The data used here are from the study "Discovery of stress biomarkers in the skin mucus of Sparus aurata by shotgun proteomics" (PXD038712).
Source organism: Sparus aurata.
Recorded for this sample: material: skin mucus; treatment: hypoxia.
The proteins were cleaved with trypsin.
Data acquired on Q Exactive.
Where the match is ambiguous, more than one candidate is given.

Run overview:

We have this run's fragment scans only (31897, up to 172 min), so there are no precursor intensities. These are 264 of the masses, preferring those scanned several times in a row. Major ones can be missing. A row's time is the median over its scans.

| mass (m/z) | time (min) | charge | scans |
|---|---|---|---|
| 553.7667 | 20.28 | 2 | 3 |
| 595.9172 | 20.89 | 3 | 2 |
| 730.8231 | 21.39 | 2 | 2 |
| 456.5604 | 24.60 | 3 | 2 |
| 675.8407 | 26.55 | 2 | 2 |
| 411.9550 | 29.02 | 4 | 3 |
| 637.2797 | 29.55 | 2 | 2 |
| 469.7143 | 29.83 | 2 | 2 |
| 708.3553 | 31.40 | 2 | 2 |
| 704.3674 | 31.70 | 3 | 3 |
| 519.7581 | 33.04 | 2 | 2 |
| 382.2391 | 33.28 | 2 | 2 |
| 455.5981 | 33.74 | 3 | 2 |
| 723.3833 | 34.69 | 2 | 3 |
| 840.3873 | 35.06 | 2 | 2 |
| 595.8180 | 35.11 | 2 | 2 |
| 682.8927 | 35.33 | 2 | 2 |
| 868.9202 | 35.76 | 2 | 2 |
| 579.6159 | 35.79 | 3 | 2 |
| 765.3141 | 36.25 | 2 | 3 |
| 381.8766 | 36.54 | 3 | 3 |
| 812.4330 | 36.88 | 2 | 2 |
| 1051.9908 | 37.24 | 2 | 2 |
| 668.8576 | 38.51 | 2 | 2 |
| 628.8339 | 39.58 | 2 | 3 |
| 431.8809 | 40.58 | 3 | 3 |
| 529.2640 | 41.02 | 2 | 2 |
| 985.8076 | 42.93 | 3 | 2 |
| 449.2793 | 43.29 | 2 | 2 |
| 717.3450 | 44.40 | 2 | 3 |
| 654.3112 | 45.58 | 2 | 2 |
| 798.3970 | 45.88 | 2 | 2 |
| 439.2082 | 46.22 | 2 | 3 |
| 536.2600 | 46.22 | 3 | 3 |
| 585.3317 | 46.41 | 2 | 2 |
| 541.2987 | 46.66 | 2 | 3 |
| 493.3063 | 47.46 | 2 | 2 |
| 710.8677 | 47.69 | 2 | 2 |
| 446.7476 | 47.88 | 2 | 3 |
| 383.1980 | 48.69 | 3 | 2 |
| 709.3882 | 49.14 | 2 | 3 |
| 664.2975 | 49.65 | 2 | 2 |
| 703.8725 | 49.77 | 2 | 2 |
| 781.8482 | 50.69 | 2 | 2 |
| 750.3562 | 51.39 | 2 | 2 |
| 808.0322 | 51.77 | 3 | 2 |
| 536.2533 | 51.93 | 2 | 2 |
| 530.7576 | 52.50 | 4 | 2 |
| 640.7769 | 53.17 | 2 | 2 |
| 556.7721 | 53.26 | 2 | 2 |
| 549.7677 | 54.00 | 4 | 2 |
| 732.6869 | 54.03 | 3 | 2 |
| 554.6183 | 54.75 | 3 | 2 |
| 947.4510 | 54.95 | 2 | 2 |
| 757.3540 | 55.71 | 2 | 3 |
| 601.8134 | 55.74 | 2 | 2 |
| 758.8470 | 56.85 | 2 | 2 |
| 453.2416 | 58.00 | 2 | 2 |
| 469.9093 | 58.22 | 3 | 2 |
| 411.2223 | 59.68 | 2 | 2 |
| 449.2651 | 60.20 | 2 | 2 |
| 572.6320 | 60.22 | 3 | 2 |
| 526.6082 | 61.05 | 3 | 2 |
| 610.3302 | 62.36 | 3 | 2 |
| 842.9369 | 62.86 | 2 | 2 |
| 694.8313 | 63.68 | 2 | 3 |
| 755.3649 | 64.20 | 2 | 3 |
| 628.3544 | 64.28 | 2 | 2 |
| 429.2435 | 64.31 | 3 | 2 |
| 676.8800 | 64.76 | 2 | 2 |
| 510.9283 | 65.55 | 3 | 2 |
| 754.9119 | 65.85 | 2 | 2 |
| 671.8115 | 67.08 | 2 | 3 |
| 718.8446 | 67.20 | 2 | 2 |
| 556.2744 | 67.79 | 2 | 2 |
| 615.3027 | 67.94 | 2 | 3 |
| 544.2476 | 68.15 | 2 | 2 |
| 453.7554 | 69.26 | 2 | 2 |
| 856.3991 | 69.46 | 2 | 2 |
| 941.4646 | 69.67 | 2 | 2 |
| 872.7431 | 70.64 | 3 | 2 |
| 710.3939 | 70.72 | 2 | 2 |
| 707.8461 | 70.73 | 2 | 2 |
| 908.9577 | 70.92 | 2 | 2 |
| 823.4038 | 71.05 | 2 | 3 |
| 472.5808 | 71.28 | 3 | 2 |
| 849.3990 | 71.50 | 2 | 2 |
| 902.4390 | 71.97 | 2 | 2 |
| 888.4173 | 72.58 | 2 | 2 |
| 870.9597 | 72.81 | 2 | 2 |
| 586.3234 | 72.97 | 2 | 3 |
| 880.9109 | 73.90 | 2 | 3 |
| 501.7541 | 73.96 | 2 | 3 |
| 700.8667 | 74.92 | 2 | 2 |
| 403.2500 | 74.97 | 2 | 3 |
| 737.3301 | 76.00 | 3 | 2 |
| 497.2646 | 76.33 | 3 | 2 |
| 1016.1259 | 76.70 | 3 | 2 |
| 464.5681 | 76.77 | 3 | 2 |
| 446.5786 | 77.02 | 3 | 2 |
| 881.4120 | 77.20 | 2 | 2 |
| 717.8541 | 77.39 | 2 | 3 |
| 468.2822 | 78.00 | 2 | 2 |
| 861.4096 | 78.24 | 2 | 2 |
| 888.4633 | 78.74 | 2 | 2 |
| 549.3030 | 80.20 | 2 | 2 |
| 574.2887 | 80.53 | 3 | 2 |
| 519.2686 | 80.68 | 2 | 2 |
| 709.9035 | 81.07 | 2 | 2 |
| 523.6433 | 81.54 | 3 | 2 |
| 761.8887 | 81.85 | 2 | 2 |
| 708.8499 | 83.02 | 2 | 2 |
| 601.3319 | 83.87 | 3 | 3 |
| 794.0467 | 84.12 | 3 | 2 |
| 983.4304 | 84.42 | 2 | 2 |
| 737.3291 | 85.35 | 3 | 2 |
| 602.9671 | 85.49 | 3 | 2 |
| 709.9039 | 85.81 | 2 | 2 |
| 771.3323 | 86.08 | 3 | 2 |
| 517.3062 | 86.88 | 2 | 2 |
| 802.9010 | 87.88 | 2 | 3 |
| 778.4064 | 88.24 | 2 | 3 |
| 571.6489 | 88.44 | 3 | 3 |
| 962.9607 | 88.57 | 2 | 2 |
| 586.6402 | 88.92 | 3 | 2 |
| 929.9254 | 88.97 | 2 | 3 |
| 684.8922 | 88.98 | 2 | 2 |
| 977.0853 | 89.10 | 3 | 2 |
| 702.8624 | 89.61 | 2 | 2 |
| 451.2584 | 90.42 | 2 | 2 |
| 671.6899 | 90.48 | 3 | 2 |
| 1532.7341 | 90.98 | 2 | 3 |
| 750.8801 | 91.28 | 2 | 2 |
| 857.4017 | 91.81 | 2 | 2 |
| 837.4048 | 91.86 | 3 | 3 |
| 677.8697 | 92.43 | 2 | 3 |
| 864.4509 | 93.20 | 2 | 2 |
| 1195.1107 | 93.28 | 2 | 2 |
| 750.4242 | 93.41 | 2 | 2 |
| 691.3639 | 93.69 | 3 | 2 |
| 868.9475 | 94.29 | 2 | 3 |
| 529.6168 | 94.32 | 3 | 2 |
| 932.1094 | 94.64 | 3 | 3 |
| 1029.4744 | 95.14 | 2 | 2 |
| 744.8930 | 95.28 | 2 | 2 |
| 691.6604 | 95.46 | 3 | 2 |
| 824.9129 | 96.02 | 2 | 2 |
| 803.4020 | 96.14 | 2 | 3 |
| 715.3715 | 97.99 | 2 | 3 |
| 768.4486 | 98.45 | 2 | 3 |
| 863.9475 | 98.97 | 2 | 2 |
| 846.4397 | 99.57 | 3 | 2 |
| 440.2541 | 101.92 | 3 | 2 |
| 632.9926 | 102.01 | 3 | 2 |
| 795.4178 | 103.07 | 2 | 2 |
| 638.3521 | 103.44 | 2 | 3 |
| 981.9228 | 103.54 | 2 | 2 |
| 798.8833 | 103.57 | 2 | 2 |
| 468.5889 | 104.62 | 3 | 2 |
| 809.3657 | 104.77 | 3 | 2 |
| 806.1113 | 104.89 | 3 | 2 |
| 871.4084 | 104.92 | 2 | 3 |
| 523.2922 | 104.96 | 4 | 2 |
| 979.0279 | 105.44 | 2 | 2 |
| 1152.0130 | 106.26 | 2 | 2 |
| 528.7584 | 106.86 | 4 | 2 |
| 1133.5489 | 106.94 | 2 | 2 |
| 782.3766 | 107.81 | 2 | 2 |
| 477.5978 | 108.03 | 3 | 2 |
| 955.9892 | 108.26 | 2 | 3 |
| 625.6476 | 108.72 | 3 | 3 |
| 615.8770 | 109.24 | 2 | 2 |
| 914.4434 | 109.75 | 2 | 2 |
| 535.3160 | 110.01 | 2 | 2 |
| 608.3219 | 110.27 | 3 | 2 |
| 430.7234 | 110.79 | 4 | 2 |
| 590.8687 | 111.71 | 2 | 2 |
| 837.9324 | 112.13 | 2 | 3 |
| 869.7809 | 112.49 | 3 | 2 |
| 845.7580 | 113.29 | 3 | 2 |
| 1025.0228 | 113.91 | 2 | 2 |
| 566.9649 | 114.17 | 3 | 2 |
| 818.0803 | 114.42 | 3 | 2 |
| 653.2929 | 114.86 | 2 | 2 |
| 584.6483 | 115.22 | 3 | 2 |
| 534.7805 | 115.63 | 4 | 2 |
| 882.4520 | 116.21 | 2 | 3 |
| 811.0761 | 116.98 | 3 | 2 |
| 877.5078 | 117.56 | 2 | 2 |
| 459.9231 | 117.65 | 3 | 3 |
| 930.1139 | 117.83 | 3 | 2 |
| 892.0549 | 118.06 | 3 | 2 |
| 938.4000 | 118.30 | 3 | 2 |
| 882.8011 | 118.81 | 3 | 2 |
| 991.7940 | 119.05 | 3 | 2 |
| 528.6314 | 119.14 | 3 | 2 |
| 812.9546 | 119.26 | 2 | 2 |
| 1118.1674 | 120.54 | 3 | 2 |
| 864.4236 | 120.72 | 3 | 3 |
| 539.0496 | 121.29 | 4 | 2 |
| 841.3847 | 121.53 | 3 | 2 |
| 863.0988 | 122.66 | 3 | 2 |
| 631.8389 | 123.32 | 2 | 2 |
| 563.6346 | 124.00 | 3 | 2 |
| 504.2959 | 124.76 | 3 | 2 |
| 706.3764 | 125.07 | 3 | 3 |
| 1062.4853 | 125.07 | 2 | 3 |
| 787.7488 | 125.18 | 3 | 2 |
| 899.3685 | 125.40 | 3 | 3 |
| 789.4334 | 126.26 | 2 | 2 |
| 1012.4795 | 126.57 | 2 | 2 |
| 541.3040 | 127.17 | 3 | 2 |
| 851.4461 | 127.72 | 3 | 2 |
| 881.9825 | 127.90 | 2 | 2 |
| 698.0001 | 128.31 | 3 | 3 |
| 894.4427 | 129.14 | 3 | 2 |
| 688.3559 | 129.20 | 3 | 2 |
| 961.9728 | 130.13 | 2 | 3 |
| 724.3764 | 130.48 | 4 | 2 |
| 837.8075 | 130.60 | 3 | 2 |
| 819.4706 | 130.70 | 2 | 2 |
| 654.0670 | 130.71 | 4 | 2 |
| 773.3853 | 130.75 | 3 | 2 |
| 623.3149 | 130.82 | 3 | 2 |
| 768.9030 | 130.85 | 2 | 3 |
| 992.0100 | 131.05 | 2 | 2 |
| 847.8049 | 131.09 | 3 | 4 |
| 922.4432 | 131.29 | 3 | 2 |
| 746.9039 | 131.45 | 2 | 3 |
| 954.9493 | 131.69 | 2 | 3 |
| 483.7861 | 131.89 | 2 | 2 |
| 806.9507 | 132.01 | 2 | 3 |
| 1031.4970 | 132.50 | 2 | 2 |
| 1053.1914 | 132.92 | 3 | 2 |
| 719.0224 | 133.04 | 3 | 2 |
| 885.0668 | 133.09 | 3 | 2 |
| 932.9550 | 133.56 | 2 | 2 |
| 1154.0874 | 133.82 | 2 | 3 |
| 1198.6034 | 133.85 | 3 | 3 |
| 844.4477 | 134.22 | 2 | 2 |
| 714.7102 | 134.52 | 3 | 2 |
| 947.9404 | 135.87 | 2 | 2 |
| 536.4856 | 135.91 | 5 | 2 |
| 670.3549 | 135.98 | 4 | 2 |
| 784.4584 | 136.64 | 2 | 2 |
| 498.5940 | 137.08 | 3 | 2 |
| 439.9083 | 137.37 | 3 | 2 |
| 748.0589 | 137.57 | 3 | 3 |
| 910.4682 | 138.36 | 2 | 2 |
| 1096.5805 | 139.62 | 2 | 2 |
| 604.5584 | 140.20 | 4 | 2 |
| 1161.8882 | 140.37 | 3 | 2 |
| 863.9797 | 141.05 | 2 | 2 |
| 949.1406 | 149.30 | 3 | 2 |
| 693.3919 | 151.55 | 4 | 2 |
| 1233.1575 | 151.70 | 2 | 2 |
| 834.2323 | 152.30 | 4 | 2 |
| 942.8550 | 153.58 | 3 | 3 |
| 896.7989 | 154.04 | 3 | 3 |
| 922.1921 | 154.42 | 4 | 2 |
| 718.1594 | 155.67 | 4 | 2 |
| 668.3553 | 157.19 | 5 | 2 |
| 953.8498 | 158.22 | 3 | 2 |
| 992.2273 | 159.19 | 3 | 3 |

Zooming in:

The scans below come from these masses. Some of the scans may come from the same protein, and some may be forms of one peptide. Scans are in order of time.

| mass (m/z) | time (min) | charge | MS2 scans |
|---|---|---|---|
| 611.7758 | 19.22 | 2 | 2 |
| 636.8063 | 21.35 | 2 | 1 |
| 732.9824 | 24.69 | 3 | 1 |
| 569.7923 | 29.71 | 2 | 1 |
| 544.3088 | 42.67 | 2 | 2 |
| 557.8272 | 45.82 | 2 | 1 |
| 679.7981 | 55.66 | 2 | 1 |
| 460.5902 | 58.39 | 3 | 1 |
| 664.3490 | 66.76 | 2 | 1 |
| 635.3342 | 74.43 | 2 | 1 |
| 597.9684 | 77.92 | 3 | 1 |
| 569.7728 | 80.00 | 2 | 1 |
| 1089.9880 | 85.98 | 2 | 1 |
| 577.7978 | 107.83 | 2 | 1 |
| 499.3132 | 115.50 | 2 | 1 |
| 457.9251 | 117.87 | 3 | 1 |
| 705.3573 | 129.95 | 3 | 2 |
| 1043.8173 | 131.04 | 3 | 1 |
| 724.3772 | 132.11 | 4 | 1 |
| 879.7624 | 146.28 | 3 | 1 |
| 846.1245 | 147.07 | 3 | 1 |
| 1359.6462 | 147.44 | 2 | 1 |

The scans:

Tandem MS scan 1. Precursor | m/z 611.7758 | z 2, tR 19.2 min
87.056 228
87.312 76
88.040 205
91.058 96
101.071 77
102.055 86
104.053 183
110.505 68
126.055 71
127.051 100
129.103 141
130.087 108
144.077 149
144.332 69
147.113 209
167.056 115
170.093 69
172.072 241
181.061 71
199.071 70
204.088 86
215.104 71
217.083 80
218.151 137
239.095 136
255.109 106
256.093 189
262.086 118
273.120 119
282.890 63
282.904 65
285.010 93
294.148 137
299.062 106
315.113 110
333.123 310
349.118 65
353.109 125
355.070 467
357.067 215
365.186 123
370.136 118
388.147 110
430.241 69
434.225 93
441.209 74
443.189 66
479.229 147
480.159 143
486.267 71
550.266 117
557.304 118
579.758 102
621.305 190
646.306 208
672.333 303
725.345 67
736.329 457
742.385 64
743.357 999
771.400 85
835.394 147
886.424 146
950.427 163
Labelled peaks:
| m/z | ion |
|---|---|
| 87.056 | a1+ |
| 88.040 | immonium D |
| 104.053 | immonium M |
| 129.103 | y1-H2O+ |
| 130.087 | y1-NH3+ |
| 144.077 | a2+ |
| 147.113 | y1+ |
| 172.072 | b2+ |
| 255.109 | b3-H2O+ |
| 256.093 | b3-NH3+ |
| 273.120 | b3+ |
| 294.148 | y2+ |
| 333.123 | int. NAM(+15.99) |
| 365.186 | y3+ |
| 370.136 | b4-H2O+ |
| 388.147 | b4+ |
| 479.229 | y4+ |
| 486.267 | y5-CH4SO+ |
| 550.266 | y5+ |
| 557.304 | y6-CH4SO+ |
| 621.305 | y6+ |
| 672.333 | y7-CH4SO+ |
| 736.329 | y7+ |
| 771.400 | y8-CH4SO+ |
| 835.394 | y8+ |
| 886.424 | y9-CH4SO+ |
| 950.427 | y9+ |
Interpretation: NGTDVDAANAM(+15.99)K
Assignment confidence: good
Also possible: -

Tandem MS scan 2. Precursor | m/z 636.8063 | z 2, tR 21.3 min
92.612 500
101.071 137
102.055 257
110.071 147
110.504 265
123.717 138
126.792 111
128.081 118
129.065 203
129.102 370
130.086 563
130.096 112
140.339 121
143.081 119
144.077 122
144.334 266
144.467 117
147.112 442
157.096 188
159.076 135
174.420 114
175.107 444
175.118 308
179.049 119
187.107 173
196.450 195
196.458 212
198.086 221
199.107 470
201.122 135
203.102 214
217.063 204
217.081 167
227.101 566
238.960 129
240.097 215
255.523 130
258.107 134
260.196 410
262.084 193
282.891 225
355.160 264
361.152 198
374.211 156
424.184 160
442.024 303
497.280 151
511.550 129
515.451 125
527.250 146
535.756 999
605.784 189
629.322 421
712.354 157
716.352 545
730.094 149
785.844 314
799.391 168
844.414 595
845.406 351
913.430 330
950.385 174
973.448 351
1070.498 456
Labelled peaks:
| m/z | ion |
|---|---|
| 101.071 | immonium Q |
| 102.055 | immonium E |
| 175.107 | a2+ |
| 175.118 | y1+ |
| 203.102 | b2+ |
| 355.160 | int. PEQ |
| 535.756 | y9++ |
| 629.322 | y5+ |
| 716.352 | y6+ |
| 844.414 | y7+ |
| 973.448 | y8+ |
| 1070.498 | y9+ |
Interpretation: TTPEQSPEVER
Assignment confidence: firm
Also possible: -

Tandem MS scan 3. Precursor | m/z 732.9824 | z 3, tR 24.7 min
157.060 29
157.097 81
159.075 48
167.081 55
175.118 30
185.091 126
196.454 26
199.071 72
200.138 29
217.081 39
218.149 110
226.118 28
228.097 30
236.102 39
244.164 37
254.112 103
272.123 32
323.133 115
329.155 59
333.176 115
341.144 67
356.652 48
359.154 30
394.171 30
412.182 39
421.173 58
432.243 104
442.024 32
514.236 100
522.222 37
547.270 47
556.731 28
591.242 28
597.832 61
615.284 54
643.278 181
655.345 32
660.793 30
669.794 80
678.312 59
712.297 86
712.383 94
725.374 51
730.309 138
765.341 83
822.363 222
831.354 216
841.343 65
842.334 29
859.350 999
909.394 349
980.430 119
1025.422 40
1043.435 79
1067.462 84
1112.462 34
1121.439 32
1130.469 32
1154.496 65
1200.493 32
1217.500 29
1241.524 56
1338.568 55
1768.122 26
Labelled peaks:
| m/z | ion |
|---|---|
| 157.097 | int. PS-CO |
| 159.075 | int. SA |
| 167.081 | int. PS-H2O |
| 185.091 | int. PS |
| 199.071 | int. ES-H2O |
| 200.138 | y2-H2O+ |
| 217.081 | int. ES |
| 218.149 | y2+ |
| 254.112 | int. PSS-H2O |
| 272.123 | int. PSS |
| 329.155 | b3+ |
| 333.176 | y3+ |
| 356.652 | b7-H2O++ |
| 359.154 | int. PSSS |
| 421.173 | b8-H2O++ |
| 432.243 | y4+ |
| 514.236 | b5+ |
| 522.222 | b10++ |
| 547.270 | y5+ |
| 556.731 | b11-H2O++ |
| 615.284 | a6+ |
| 643.278 | b6+ |
| 660.793 | y14-H2O++ |
| 669.794 | y14++ |
| 678.312 | y6+ |
| 712.297 | b7-H2O+ |
| 730.309 | b7+ |
| 765.341 | y7+ |
| 822.363 | y8+ |
| 831.354 | a8+ |
| 841.343 | b8-H2O+ |
| 859.350 | b8+ |
| 909.394 | y9+ |
| 980.430 | y10+ |
| 1025.422 | b10-H2O+ |
| 1043.435 | b10+ |
| 1067.462 | y11+ |
| 1112.462 | b11-H2O+ |
| 1130.469 | b11+ |
| 1154.496 | y12+ |
| 1217.500 | b12+ |
| 1241.524 | y13+ |
| 1338.568 | y14+ |
Interpretation: RGDGQESEPSSSASGSMDVDAK
Assignment confidence: firm
Also possible: -

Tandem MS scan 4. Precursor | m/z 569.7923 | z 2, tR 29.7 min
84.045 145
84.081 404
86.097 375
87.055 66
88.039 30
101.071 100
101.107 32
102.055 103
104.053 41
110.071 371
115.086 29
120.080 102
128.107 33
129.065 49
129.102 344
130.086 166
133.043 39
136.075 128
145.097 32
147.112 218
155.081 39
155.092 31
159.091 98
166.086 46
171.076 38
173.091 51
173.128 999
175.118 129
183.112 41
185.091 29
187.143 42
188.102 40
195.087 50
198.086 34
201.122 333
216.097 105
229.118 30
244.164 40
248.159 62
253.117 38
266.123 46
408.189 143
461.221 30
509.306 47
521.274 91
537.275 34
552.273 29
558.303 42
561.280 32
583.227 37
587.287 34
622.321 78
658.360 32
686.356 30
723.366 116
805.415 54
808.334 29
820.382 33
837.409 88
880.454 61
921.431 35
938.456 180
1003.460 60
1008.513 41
Labelled peaks:
| m/z | ion |
|---|---|
| 84.081 | immonium K-NH3 |
| 86.097 | immonium L/I |
| 87.055 | immonium N |
| 101.107 | immonium K |
| 129.102 | y1-H2O+ |
| 130.086 | y1-NH3+ |
| 133.043 | immonium C(cam) |
| 147.112 | y1+ |
| 173.128 | a2+ |
| 183.112 | b2-H2O+ |
| 188.102 | int. TN-CO |
| 198.086 | int. TN-H2O |
| 201.122 | b2+ |
| 216.097 | int. TN |
| 248.159 | y2+ |
| 408.189 | y3+ |
| 461.221 | y8-NH3++ |
| 521.274 | y4+ |
| 561.280 | parent-NH3++ |
| 622.321 | y5+ |
| 723.366 | y6+ |
| 820.382 | y7-NH3+ |
| 837.409 | y7+ |
| 921.431 | y8-NH3+ |
| 938.456 | y8+ |
Interpretation: SITNTTLC(+57.02)TK
Assignment confidence: firm
Also possible: -

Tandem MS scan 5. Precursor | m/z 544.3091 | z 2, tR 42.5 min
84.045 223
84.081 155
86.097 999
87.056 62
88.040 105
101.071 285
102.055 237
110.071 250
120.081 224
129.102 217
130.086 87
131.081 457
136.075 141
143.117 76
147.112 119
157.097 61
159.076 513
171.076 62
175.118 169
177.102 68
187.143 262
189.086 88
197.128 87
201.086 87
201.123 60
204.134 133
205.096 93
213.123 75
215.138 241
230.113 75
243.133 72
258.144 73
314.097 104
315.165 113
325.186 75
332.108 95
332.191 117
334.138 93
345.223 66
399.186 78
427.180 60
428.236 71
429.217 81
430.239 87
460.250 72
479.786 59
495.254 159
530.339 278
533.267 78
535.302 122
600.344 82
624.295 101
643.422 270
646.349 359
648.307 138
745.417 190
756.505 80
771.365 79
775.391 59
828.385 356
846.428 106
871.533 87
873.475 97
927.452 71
Labelled peaks:
| m/z | ion |
|---|---|
| 84.045 | immonium Q-NH3 |
| 86.097 | immonium L/I |
| 88.040 | immonium D |
| 101.071 | immonium Q |
| 175.118 | y1+ |
| 187.143 | a2+ |
| 197.128 | b2-H2O+ |
| 215.138 | b2+ |
| 315.165 | y6-NH3++ |
| 325.186 | b3-H2O+ |
| 345.223 | y3+ |
| 428.236 | y8-H2O++ |
| 460.250 | y4+ |
| 535.302 | parent-H2O++ |
| 646.349 | y6+ |
| 745.417 | y7+ |
| 873.475 | y8+ |
Interpretation: ITQVSVDAVR
Assignment confidence: firm
Also possible: -
Likely interfering peptide: SAVGFEYQGK (2+, m/z 543.27): y1+ 147.112, b2+ 159.076, y2+ 204.134, b3+ 258.144, y3+ 332.191, y4+ 495.254, y5+ 624.295, y6+ 771.365, y7+ 828.385, y8+ 927.452

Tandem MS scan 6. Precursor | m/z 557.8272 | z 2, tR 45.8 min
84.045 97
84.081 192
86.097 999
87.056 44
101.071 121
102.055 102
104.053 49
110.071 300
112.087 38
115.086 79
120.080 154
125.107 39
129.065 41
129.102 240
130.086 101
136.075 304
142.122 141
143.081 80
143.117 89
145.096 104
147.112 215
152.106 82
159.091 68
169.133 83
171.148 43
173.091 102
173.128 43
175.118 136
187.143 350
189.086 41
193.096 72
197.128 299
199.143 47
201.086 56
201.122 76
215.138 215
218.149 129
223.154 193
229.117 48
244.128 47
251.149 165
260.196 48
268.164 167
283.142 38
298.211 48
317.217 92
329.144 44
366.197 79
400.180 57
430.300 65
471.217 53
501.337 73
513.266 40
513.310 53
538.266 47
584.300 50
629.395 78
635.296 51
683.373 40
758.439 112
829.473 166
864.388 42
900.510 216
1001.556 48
Labelled peaks:
| m/z | ion |
|---|---|
| 84.045 | immonium E-H2O |
| 84.081 | immonium K-NH3 |
| 86.097 | immonium L/I |
| 101.071 | immonium Q |
| 102.055 | immonium E |
| 115.086 | int. AA-CO |
| 129.102 | y1-H2O+ |
| 130.086 | y1-NH3+ |
| 143.081 | int. AA |
| 145.096 | int. TA-CO |
| 147.112 | y1+ |
| 173.091 | int. TA |
| 187.143 | a2+ |
| 197.128 | b2-H2O+ |
| 201.086 | int. AE |
| 201.122 | y2-NH3+ |
| 215.138 | b2+ |
| 218.149 | y2+ |
| 244.128 | int. TAA |
| 268.164 | b3-H2O+ |
| 317.217 | y3+ |
| 329.144 | int. AEQ |
| 400.180 | int. AAEQ |
| 430.300 | y4+ |
| 501.337 | y5+ |
| 629.395 | y6+ |
| 758.439 | y7+ |
| 829.473 | y8+ |
| 900.510 | y9+ |
| 1001.556 | y10+ |
Interpretation: LTAAEQALVAK
Assignment confidence: firm
Also possible: -

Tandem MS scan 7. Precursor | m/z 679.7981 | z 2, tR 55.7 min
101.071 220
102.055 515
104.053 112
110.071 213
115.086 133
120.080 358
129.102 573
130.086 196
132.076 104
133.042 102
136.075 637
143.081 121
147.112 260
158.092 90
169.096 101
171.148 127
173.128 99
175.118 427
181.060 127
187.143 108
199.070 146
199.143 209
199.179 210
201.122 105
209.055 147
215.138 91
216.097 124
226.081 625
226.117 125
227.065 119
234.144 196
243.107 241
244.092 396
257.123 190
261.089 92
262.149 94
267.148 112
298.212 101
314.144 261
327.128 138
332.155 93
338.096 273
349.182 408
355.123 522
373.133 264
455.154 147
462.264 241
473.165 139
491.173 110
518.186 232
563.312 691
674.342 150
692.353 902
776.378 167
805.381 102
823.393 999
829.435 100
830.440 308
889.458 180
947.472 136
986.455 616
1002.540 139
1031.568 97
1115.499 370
Labelled peaks:
| m/z | ion |
|---|---|
| 102.055 | a1+ |
| 104.053 | immonium M |
| 136.075 | immonium Y |
| 158.092 | y1-NH3+ |
| 173.128 | int. IS-CO |
| 175.118 | y1+ |
| 187.143 | int. TI-CO |
| 201.122 | int. IS |
| 215.138 | int. TI |
| 216.097 | a2+ |
| 226.081 | b2-H2O+ |
| 227.065 | b2-NH3+ |
| 244.092 | b2+ |
| 261.089 | int. ME |
| 262.149 | y2+ |
| 332.155 | y3-NH3+ |
| 349.182 | y3+ |
| 355.123 | b3-H2O+ |
| 373.133 | b3+ |
| 462.264 | y4+ |
| 518.186 | b4-H2O+ |
| 563.312 | y5+ |
| 674.342 | y6-H2O+ |
| 692.353 | y6+ |
| 805.381 | y7-H2O+ |
| 823.393 | y7+ |
| 986.455 | y8+ |
| 1115.499 | y9+ |
Interpretation: ENEYMETISSR
Assignment confidence: firm
Also possible: -

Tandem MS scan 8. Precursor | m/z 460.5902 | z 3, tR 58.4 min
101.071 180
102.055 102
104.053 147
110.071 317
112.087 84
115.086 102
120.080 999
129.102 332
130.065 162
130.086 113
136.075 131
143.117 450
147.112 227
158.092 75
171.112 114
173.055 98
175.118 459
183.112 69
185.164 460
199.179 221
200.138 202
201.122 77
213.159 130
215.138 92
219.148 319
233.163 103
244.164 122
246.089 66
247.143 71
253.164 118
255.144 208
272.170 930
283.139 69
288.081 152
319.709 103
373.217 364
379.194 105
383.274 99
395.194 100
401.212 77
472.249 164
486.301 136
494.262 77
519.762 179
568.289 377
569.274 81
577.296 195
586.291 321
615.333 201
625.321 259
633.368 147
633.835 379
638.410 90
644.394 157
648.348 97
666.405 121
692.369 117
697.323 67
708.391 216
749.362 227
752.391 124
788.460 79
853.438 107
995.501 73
Labelled peaks:
| m/z | ion |
|---|---|
| 101.071 | immonium Q |
| 102.055 | immonium E |
| 112.087 | immonium R-NH3 |
| 158.092 | y1-NH3+ |
| 175.118 | y1+ |
| 199.179 | a2+ |
| 255.144 | y2-NH3+ |
| 272.170 | y2+ |
| 383.274 | b3+ |
| 401.212 | y3+ |
| 472.249 | y4+ |
| 577.296 | y9++ |
| 586.291 | y5+ |
| 625.321 | y10-NH3++ |
| 633.835 | y10++ |
| 638.410 | a5+ |
| 666.405 | b5+ |
| 697.323 | y6-NH3+ |
Interpretation: ILRPWQNAEPR
Assignment confidence: firm
Also possible: -

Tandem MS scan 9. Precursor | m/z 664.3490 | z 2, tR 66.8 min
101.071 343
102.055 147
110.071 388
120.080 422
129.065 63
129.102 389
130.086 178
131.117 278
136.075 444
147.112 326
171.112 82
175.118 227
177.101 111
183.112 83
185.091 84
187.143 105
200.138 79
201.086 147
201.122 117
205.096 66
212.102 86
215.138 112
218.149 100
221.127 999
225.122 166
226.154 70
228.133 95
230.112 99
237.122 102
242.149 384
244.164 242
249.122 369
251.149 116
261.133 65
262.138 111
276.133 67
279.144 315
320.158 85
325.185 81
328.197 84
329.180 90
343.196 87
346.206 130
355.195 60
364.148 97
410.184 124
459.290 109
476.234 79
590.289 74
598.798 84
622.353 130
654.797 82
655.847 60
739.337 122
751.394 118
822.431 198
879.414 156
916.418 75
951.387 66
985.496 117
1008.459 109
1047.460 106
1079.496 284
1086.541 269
Labelled peaks:
| m/z | ion |
|---|---|
| 101.071 | immonium Q |
| 102.055 | immonium E |
| 129.102 | y1-H2O+ |
| 130.086 | y1-NH3+ |
| 136.075 | immonium Y |
| 147.112 | y1+ |
| 200.138 | y2-H2O+ |
| 201.122 | y2-NH3+ |
| 218.149 | y2+ |
| 225.122 | b2-NH3+ |
| 242.149 | b2+ |
| 325.185 | b3-H2O+ |
| 328.197 | y3-H2O+ |
| 329.180 | y3-NH3+ |
| 343.196 | b3+ |
| 346.206 | y3+ |
| 364.148 | int. YAE |
| 459.290 | y4+ |
| 598.798 | y10-H2O++ |
| 622.353 | y5+ |
| 751.394 | y6+ |
| 822.431 | y7+ |
| 985.496 | y8+ |
| 1086.541 | y9+ |
Interpretation: IQTYAEYIQAK
Assignment confidence: firm
Also possible: -

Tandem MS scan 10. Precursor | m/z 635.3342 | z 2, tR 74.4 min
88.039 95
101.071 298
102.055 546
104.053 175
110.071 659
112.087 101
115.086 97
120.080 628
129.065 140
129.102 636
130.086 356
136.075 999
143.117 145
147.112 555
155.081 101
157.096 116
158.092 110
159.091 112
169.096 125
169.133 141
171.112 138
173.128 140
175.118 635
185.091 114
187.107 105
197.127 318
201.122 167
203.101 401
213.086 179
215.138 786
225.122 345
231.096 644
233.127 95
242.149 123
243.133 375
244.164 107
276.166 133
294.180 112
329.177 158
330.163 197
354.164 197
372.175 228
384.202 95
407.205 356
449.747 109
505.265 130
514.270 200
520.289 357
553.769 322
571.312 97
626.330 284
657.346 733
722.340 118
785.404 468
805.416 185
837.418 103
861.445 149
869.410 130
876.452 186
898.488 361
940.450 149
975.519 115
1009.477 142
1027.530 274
Labelled peaks:
| m/z | ion |
|---|---|
| 101.071 | immonium Q |
| 102.055 | a1+ |
| 104.053 | immonium M |
| 110.071 | immonium H |
| 112.087 | immonium R-NH3 |
| 158.092 | y1-NH3+ |
| 175.118 | y1+ |
| 215.138 | a2+ |
| 225.122 | b2-H2O+ |
| 242.149 | int. LQ |
| 243.133 | b2+ |
| 276.166 | y2+ |
| 329.177 | y5++ |
| 354.164 | b3-H2O+ |
| 372.175 | b3+ |
| 384.202 | y6-H2O++ |
| 407.205 | y3+ |
| 449.747 | y7++ |
| 505.265 | y8-H2O++ |
| 514.270 | y8++ |
| 520.289 | y4+ |
| 626.330 | parent-H2O++ |
| 657.346 | y5+ |
| 785.404 | y6+ |
| 898.488 | y7+ |
| 1027.530 | y8+ |
Interpretation: ELELQHIMTR
Assignment confidence: firm
Also possible: -

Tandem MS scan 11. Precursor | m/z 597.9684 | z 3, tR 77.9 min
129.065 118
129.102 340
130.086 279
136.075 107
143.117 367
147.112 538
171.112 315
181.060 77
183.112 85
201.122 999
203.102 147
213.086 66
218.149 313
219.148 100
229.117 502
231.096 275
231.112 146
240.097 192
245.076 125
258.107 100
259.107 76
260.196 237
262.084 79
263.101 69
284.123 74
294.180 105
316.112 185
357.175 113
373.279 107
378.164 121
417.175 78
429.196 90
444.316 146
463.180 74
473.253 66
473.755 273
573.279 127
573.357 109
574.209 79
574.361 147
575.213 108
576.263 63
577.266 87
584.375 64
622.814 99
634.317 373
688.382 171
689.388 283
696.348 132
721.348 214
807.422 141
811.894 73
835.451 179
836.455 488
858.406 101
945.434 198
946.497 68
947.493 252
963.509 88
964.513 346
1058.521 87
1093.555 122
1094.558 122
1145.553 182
Labelled peaks:
| m/z | ion |
|---|---|
| 129.102 | y1-H2O+ |
| 130.086 | y1-NH3+ |
| 143.117 | a2+ |
| 147.112 | y1+ |
| 171.112 | b2+ |
| 201.122 | y2-NH3+ |
| 218.149 | y2+ |
| 378.164 | int. TEF |
| 417.175 | int. PGFD |
| 573.279 | y11++ |
| 622.814 | y12++ |
| 634.317 | y6+ |
| 696.348 | y13++ |
| 721.348 | y7+ |
| 858.406 | y8+ |
| 945.434 | y9+ |
| 1058.521 | y10+ |
| 1145.553 | y11+ |
Interpretation: VATEFVSISHSPGFDAK
Assignment confidence: firm
Also possible: -

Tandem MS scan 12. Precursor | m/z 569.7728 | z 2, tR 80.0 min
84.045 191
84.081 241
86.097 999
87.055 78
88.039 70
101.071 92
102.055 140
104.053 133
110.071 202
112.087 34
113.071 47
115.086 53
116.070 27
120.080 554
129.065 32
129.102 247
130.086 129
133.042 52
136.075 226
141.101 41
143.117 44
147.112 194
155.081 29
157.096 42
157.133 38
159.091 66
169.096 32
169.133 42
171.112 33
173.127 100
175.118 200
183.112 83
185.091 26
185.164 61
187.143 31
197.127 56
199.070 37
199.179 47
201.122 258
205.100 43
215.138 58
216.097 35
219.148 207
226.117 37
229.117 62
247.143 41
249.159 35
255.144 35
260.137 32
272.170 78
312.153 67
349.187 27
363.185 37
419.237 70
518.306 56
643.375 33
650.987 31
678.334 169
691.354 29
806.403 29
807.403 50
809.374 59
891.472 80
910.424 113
Labelled peaks:
| m/z | ion |
|---|---|
| 84.045 | immonium E-H2O |
| 102.055 | a1+ |
| 104.053 | immonium M |
| 112.087 | immonium R-NH3 |
| 120.080 | immonium F |
| 133.042 | immonium C(cam) |
| 175.118 | y1+ |
| 201.122 | a2+ |
| 229.117 | b2+ |
| 255.144 | y2-NH3+ |
| 272.170 | y2+ |
| 312.153 | b3-H2O+ |
| 419.237 | y3+ |
| 518.306 | y4+ |
| 678.334 | y5+ |
| 809.374 | y6+ |
| 910.424 | y7+ |
Interpretation: EVTMC(+57.02)VFPR
Assignment confidence: firm
Also possible: -

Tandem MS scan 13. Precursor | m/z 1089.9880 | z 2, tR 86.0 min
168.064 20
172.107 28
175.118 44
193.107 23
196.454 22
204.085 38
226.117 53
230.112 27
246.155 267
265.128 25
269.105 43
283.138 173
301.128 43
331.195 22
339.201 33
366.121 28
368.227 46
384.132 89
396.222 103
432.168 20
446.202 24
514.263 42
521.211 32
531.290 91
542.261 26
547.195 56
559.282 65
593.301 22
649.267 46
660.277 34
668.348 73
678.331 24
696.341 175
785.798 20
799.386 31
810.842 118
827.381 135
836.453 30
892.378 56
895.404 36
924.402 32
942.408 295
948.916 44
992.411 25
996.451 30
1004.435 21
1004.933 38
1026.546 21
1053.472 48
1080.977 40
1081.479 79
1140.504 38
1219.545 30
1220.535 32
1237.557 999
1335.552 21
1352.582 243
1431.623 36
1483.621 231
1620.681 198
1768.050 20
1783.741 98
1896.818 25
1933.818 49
Labelled peaks:
| m/z | ion |
|---|---|
| 175.118 | y1+ |
| 226.117 | int. PQ |
| 246.155 | y2+ |
| 265.128 | b3-H2O+ |
| 269.105 | int. HM |
| 283.138 | b3+ |
| 301.128 | int. YH |
| 339.201 | int. PQL |
| 368.227 | a4+ |
| 384.132 | int. HMD |
| 396.222 | b4+ |
| 432.168 | int. YHM |
| 521.211 | y4+ |
| 531.290 | a5+ |
| 542.261 | b5-NH3+ |
| 547.195 | int. YHMD |
| 559.282 | b5+ |
| 649.267 | y5+ |
| 668.348 | a6+ |
| 678.331 | b6-H2O+ |
| 696.341 | b6+ |
| 799.386 | a7+ |
| 810.842 | y14++ |
| 827.381 | b7+ |
| 892.378 | y15++ |
| 895.404 | y7+ |
| 924.402 | b8-H2O+ |
| 942.408 | b8+ |
| 948.916 | y16++ |
| 996.451 | y8+ |
| 1004.435 | y17-NH3++ |
| 1004.933 | y17-NH3++ 13C |
| 1053.472 | y9+ |
| 1080.977 | parent-H2O++ |
| 1081.479 | parent-H2O++ 13C |
| 1140.504 | y10+ |
| 1219.545 | y11-H2O+ |
| 1220.535 | y11-NH3+ |
| 1237.557 | y11+ |
| 1335.552 | y12-NH3+ |
| 1352.582 | y12+ |
| 1431.623 | b13+ |
| 1483.621 | y13+ |
| 1620.681 | y14+ |
| 1783.741 | y15+ |
| 1896.818 | y16+ |
| 1933.818 | b17+ |
Interpretation: GPQLYHMDPSGTFVQC(+57.02)DAR
Assignment confidence: firm
Also possible: -

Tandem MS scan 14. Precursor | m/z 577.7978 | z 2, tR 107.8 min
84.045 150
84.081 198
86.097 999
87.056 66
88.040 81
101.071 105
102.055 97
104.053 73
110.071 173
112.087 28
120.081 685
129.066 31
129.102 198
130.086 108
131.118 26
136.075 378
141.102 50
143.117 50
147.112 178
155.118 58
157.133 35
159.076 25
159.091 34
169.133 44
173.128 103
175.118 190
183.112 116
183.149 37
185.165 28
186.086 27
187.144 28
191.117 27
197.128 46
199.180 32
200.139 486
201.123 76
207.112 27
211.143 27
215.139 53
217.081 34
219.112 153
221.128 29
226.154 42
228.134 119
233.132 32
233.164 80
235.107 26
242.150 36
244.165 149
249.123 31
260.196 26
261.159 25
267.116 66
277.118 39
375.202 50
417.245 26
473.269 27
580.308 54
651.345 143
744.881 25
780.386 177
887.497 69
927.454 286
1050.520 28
Labelled peaks:
| m/z | ion |
|---|---|
| 84.045 | immonium E-H2O |
| 86.097 | immonium L/I |
| 87.056 | a1+ |
| 102.055 | immonium E |
| 112.087 | immonium R-NH3 |
| 120.081 | immonium F |
| 136.075 | immonium Y |
| 175.118 | y1+ |
| 200.139 | a2+ |
| 207.112 | int. AY-CO |
| 228.134 | b2+ |
| 233.164 | int. LF-CO |
| 235.107 | int. AY |
| 249.123 | int. FE-CO |
| 261.159 | int. LF |
| 277.118 | int. FE |
| 375.202 | b3+ |
| 417.245 | y3+ |
| 580.308 | y4+ |
| 651.345 | y5+ |
| 780.386 | y6+ |
| 927.454 | y7+ |
Interpretation: NLFEAYIER
Assignment confidence: firm
Also possible: -

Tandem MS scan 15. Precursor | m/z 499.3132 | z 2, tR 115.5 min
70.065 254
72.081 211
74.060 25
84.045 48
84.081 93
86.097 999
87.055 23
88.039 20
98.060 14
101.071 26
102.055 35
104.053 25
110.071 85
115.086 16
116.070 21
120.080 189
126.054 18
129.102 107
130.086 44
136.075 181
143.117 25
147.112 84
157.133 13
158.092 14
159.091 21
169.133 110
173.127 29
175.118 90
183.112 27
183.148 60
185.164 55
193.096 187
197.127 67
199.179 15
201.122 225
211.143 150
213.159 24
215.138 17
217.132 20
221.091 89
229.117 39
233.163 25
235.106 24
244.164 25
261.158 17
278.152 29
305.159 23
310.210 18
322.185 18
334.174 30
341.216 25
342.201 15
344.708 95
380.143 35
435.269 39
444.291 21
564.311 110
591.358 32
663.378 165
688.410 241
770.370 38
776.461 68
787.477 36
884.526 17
Labelled peaks:
| m/z | ion |
|---|---|
| 70.065 | immonium P |
| 72.081 | immonium V |
| 86.097 | immonium L/I |
| 120.080 | immonium F |
| 158.092 | y1-NH3+ |
| 169.133 | int. PV-CO |
| 175.118 | y1+ |
| 183.148 | a2+ |
| 185.164 | int. LV-CO |
| 197.127 | int. PV |
| 211.143 | b2+ |
| 213.159 | int. LV |
| 310.210 | b3+ |
| 344.708 | y6++ |
| 444.291 | y4+ |
| 591.358 | y5+ |
| 688.410 | y6+ |
| 787.477 | y7+ |
| 884.526 | y8+ |
Interpretation: LPVPFGLVR
Assignment confidence: firm
Also possible: -
Likely interfering peptide: GYIVELFR (2+, m/z 498.78): b2+ 221.091, y2+ 322.185, b3+ 334.174, y3+ 435.269, y4+ 564.311, y5+ 663.378, y6+ 776.461

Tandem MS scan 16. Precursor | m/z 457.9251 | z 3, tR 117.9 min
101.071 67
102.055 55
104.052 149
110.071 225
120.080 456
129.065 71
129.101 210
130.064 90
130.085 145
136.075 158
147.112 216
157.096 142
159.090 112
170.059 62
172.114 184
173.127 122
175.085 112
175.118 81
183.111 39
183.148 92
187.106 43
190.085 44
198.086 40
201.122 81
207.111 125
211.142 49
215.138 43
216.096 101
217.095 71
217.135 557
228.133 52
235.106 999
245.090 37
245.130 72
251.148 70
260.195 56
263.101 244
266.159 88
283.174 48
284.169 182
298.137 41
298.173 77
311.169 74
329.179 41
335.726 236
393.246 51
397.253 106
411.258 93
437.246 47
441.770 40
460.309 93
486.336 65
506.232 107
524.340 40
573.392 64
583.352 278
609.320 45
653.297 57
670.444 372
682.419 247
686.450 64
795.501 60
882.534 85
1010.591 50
Labelled peaks:
| m/z | ion |
|---|---|
| 101.071 | int. GA-CO |
| 110.071 | immonium H |
| 120.080 | immonium F |
| 129.065 | int. GA |
| 129.101 | y1-H2O+ |
| 130.085 | y1-NH3+ |
| 147.112 | y1+ |
| 157.096 | int. VG |
| 173.127 | int. SL-CO |
| 183.111 | int. SL-H2O |
| 187.106 | int. VS |
| 198.086 | int. GAS-H2O |
| 201.122 | int. SL |
| 216.096 | int. GAS |
| 228.133 | int. VGA |
| 235.106 | a2+ |
| 245.090 | b2-H2O+ |
| 251.148 | int. LH |
| 263.101 | b2+ |
| 266.159 | y2-H2O+ |
| 283.174 | y5-H2O++ |
| 284.169 | y2+ |
| 329.179 | int. GASL |
| 397.253 | y3+ |
| 437.246 | int. SVLH |
| 441.770 | y8++ |
| 583.352 | y5+ |
| 682.419 | y6+ |
| 795.501 | y7+ |
| 882.534 | y8+ |
| 1010.591 | y10+ |
Interpretation: DFVGASLVSVLHK
Assignment confidence: firm
Also possible: -

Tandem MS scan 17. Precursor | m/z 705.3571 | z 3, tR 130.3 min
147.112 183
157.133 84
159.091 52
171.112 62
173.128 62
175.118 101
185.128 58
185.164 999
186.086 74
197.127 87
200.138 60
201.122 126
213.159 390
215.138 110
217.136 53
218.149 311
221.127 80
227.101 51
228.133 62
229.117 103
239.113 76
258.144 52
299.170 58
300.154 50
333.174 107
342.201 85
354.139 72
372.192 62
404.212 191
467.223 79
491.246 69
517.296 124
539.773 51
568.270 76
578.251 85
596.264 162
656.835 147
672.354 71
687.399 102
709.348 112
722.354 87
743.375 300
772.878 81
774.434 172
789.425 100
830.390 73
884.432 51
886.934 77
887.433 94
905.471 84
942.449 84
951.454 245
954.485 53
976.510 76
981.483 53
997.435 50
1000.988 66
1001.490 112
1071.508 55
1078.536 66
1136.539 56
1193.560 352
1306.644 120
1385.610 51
Labelled peaks:
| m/z | ion |
|---|---|
| 147.112 | y1+ |
| 157.133 | int. IA-CO |
| 171.112 | int. IG |
| 185.128 | int. IA |
| 185.164 | a2+ |
| 200.138 | y2-H2O+ |
| 201.122 | y2-NH3+ |
| 213.159 | b2+ |
| 218.149 | y2+ |
| 229.117 | int. VE |
| 239.113 | int. TH |
| 258.144 | int. SGL |
| 300.154 | int. IAD |
| 333.174 | y3+ |
| 342.201 | b3+ |
| 354.139 | int. DTH |
| 404.212 | y4+ |
| 467.223 | int. IDTH |
| 517.296 | y5+ |
| 687.399 | y7+ |
| 722.354 | y14++ |
| 772.878 | y15++ |
| 774.434 | y8+ |
| 830.390 | y16++ |
| 886.934 | y17++ |
| 887.433 | y17++ 13C |
| 905.471 | y9+ |
| 942.449 | y18-H2O++ |
| 951.454 | y18++ |
| 976.510 | y10+ |
| 1000.988 | y19++ |
| 1001.490 | y19++ 13C |
| 1136.539 | y11+ |
| 1193.560 | y12+ |
| 1306.644 | y13+ |
Interpretation: IVEIDTHIGC(+57.02)AMSGLIADAK
Assignment confidence: firm
Also possible: -

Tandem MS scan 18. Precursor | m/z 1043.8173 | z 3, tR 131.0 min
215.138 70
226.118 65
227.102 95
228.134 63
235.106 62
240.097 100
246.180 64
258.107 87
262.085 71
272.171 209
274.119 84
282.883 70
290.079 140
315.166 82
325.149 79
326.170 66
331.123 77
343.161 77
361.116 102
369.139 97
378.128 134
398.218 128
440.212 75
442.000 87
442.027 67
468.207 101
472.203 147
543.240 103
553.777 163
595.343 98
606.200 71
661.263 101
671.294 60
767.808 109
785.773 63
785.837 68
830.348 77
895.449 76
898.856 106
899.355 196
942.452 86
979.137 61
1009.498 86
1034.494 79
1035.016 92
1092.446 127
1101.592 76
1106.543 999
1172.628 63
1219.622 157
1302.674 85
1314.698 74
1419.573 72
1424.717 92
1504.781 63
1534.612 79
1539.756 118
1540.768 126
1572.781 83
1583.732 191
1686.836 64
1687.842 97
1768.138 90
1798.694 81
Labelled peaks: no assignments
Interpretation: unidentified

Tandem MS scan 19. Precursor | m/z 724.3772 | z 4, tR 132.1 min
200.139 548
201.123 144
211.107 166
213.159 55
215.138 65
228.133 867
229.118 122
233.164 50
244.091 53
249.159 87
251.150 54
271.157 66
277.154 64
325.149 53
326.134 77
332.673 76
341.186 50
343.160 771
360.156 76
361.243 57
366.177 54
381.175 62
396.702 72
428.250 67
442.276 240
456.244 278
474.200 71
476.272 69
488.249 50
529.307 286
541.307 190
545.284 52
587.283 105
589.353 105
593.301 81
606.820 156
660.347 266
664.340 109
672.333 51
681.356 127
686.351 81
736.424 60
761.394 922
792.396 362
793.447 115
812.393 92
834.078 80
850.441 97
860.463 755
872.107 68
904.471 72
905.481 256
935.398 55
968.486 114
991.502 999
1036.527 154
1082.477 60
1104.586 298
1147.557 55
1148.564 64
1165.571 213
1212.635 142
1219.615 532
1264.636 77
Labelled peaks:
| m/z | ion |
|---|---|
| 271.157 | y5++ |
| 541.307 | y5+ |
| 606.820 | y11++ |
| 681.356 | b6+ |
| 812.393 | b7+ |
| 850.441 | y15++ |
| 968.486 | b9+ |
| 1212.635 | y11+ |
Interpretation: HSLITEMVGLNPDFKPPADYKPPATR
Assignment confidence: good
Also possible: -

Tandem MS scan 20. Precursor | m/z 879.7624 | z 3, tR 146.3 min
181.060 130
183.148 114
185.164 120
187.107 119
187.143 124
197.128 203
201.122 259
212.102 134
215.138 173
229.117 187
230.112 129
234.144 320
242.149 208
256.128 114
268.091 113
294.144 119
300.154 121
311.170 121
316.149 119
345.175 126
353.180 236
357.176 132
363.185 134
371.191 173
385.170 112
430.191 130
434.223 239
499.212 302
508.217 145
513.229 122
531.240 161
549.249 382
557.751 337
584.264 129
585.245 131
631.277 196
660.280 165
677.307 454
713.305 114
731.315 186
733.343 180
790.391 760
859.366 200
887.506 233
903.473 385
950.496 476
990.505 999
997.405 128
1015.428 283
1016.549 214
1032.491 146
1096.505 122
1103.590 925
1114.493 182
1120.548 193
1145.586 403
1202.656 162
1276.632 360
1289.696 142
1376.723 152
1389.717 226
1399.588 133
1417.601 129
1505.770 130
Labelled peaks:
| m/z | ion |
|---|---|
| 187.107 | int. VS |
| 201.122 | int. TV |
| 212.102 | b2-H2O+ |
| 229.117 | int. VE |
| 230.112 | b2+ |
| 234.144 | y2+ |
| 242.149 | int. LQ |
| 311.170 | b3-H2O+ |
| 316.149 | int. SVE |
| 345.175 | y3-H2O+ |
| 357.176 | int. LQD |
| 363.185 | y3+ |
| 434.223 | y4+ |
| 513.229 | b5-H2O+ |
| 531.240 | b5+ |
| 549.249 | y5+ |
| 584.264 | b6-H2O+ |
| 585.245 | b6-NH3+ |
| 660.280 | y6-NH3+ |
| 677.307 | y6+ |
| 713.305 | b7-H2O+ |
| 731.315 | b7+ |
| 790.391 | y7+ |
| 903.473 | y8+ |
| 990.505 | y9+ |
| 1015.428 | b10-H2O+ |
| 1103.590 | y10+ |
| 1114.493 | b11-H2O+ |
| 1202.656 | y11+ |
| 1289.696 | y12+ |
| 1376.723 | y13+ |
| 1417.601 | b14-H2O+ |
| 1505.770 | y14+ |
Interpretation: QTVSDAEQSSVESSVISLLQDAESK
Assignment confidence: firm
Also possible: -

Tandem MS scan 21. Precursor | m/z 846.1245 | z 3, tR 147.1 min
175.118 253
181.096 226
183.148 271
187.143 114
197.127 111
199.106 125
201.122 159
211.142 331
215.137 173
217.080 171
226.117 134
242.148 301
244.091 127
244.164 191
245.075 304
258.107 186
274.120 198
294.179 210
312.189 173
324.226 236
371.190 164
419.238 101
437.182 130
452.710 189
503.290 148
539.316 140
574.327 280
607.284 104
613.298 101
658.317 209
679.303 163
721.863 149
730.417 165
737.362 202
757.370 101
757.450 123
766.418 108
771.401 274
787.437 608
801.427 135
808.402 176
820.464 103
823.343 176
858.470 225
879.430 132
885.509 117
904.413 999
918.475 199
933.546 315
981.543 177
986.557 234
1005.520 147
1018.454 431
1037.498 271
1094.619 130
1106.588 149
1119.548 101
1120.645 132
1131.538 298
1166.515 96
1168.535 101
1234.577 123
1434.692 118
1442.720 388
Labelled peaks:
| m/z | ion |
|---|---|
| 242.148 | b2+ |
| 244.164 | y2+ |
| 294.179 | int. LPT-H2O |
| 312.189 | int. LPT |
| 324.226 | int. LPL |
| 371.190 | b3+ |
| 452.710 | y8++ |
| 539.316 | int. PTLLN |
| 658.317 | b6+ |
| 679.303 | y6+ |
| 721.863 | y13++ |
| 771.401 | b7+ |
| 904.413 | y8+ |
| 981.543 | b9+ |
| 1018.454 | y9+ |
| 1094.619 | b10+ |
| 1131.538 | y10+ |
| 1442.720 | y13+ |
Interpretation: IQEMGVLPLLPTLLNPQSSC(+57.02)TPK
Assignment confidence: firm
Also possible: -

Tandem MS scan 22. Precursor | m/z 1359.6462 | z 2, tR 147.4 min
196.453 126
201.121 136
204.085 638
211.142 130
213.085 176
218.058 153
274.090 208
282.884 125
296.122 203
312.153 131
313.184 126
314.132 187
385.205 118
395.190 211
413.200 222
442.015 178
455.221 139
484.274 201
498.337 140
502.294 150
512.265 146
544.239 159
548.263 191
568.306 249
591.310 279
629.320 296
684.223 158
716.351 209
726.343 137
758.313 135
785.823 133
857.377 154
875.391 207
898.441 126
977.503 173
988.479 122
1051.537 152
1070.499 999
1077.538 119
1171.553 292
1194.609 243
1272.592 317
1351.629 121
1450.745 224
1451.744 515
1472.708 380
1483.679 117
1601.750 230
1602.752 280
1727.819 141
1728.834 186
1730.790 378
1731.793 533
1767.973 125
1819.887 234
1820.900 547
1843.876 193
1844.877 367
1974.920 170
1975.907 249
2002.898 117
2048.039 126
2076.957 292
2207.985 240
Relative to scan 2, the neutral mass is about 1445.68 Da heavier. Recurring here: scan 2's y5+, y6+ and y9+.
Labelled peaks:
| m/z | ion |
|---|---|
| 296.122 | int. PDT-H2O |
| 312.153 | b3+ |
| 314.132 | int. PDT |
| 385.205 | a4+ |
| 395.190 | b4-H2O+ |
| 413.200 | b4+ |
| 484.274 | a5+ |
| 512.265 | b5+ |
| 544.239 | int. PDTVM |
| 629.320 | y5+ |
| 716.351 | y6+ |
| 726.343 | b7-H2O+ |
| 857.377 | b8-H2O+ |
| 875.391 | b8+ |
| 988.479 | b9+ |
| 1070.499 | y9+ |
| 1171.553 | y10+ |
| 1272.592 | y11+ |
| 1472.708 | y13+ |
| 1601.750 | y14+ |
| 1602.752 | y14+ 13C |
| 1727.819 | b16-H2O+ |
| 1728.834 | b16-H2O+ 13C |
| 1730.790 | y15+ |
| 1731.793 | y15+ 13C |
| 1843.876 | y16+ |
| 1844.877 | y16+ 13C |
| 1974.920 | y17+ |
| 1975.907 | y17+ 13C |
| 2002.898 | b18+ |
Interpretation: VPDTVMTMIEELSTTPEQSPEVER
Assignment confidence: firm
Also possible: -
Likely interfering peptide: GC(+57.02)IPGSVNIPVDSVEAAFALEPEAFK (2+, m/z 1359.18): b2+ 218.058, y5+ 591.310, b9+ 898.441, y9+ 1051.537, y17+ 1819.887

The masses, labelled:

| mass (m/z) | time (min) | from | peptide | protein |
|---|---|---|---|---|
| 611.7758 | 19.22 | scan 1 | NGTDVDAANAM(+15.99)K | CASP3 |
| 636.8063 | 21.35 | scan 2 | TTPEQSPEVER | BAIAP2L1 |
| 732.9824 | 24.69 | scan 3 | RGDGQESEPSSSASGSMDVDAK | CASP3 |
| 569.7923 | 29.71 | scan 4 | SITNTTLC(+57.02)TK | SF1 |
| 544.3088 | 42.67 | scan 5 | ITQVSVDAVR | EXOC2 |
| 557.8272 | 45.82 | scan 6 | LTAAEQALVAK | OPTN |
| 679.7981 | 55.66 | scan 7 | ENEYMETISSR | BAIAP2L1 |
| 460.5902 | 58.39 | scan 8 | ILRPWQNAEPR | SF1 |
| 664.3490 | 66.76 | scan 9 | IQTYAEYIQAK | PARN |
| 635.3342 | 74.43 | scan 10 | ELELQHIMTR | CASP3 |
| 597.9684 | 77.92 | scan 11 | VATEFVSISHSPGFDAK | CASP3 |
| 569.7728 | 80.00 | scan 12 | EVTMC(+57.02)VFPR | PARN |
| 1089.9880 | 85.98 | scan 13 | GPQLYHMDPSGTFVQC(+57.02)DAR | PSMA5 |
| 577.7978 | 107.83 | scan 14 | NLFEAYIER | EXOC2 |
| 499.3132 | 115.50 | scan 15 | LPVPFGLVR | FDXR |
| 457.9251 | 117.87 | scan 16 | DFVGASLVSVLHK | RAP1GDS1 |
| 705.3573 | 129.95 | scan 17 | IVEIDTHIGC(+57.02)AMSGLIADAK | PSMA5 |
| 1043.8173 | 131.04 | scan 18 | unassigned | - |
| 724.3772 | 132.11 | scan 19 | HSLITEMVGLNPDFKPPADYKPPATR | SF1 |
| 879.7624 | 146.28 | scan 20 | QTVSDAEQSSVESSVISLLQDAESK | WDR11 |
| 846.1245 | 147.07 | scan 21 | IQEMGVLPLLPTLLNPQSSC(+57.02)TPK | RAP1GDS1 |
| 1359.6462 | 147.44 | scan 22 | VPDTVMTMIEELSTTPEQSPEVER | BAIAP2L1 |

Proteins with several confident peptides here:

- Scans 1, 3, 10 and 11: 4 peptides of Caspase-3 (CASP3, A0A671YFG9). These scans cover residues 17-38, 74-85, 234-243 and 248-264 of its 282 residues.
- Scans 2, 7 and 22: 3 peptides of BAR/IMD domain-containing adapter protein 2-like 1 (BAIAP2L1, A0A671W163). These scans cover residues 159-169 and 234-257 of its 476 residues.
- Scans 4, 8 and 19: 3 peptides of Branchpoint-bridging protein (SF1, A0A671VE23). These scans cover residues 187-212 and 338-358 of its 678 residues.
- Scans 5 and 14: 2 peptides of Exocyst complex component 2 (EXOC2, A0A671VY31). These scans cover residues 742-751 and 756-764 of its 936 residues.
- Scans 9 and 12: 2 peptides of Poly(A)-specific ribonuclease PARN (PARN, A0A671TQS3). These scans cover residues 313-321 and 506-516 of its 691 residues.
- Scans 13 and 17: 2 peptides of Proteasome subunit alpha type (PSMA5, A0A2R2YUM3). These scans cover residues 67-86 and 150-168 of its 241 residues.
- Scans 16 and 21: 2 peptides of Rap1 GTPase-GDP dissociation stimulator 1 (RAP1GDS1, A0A671UIR1). These scans cover residues 45-67 and 528-540 of its 607 residues.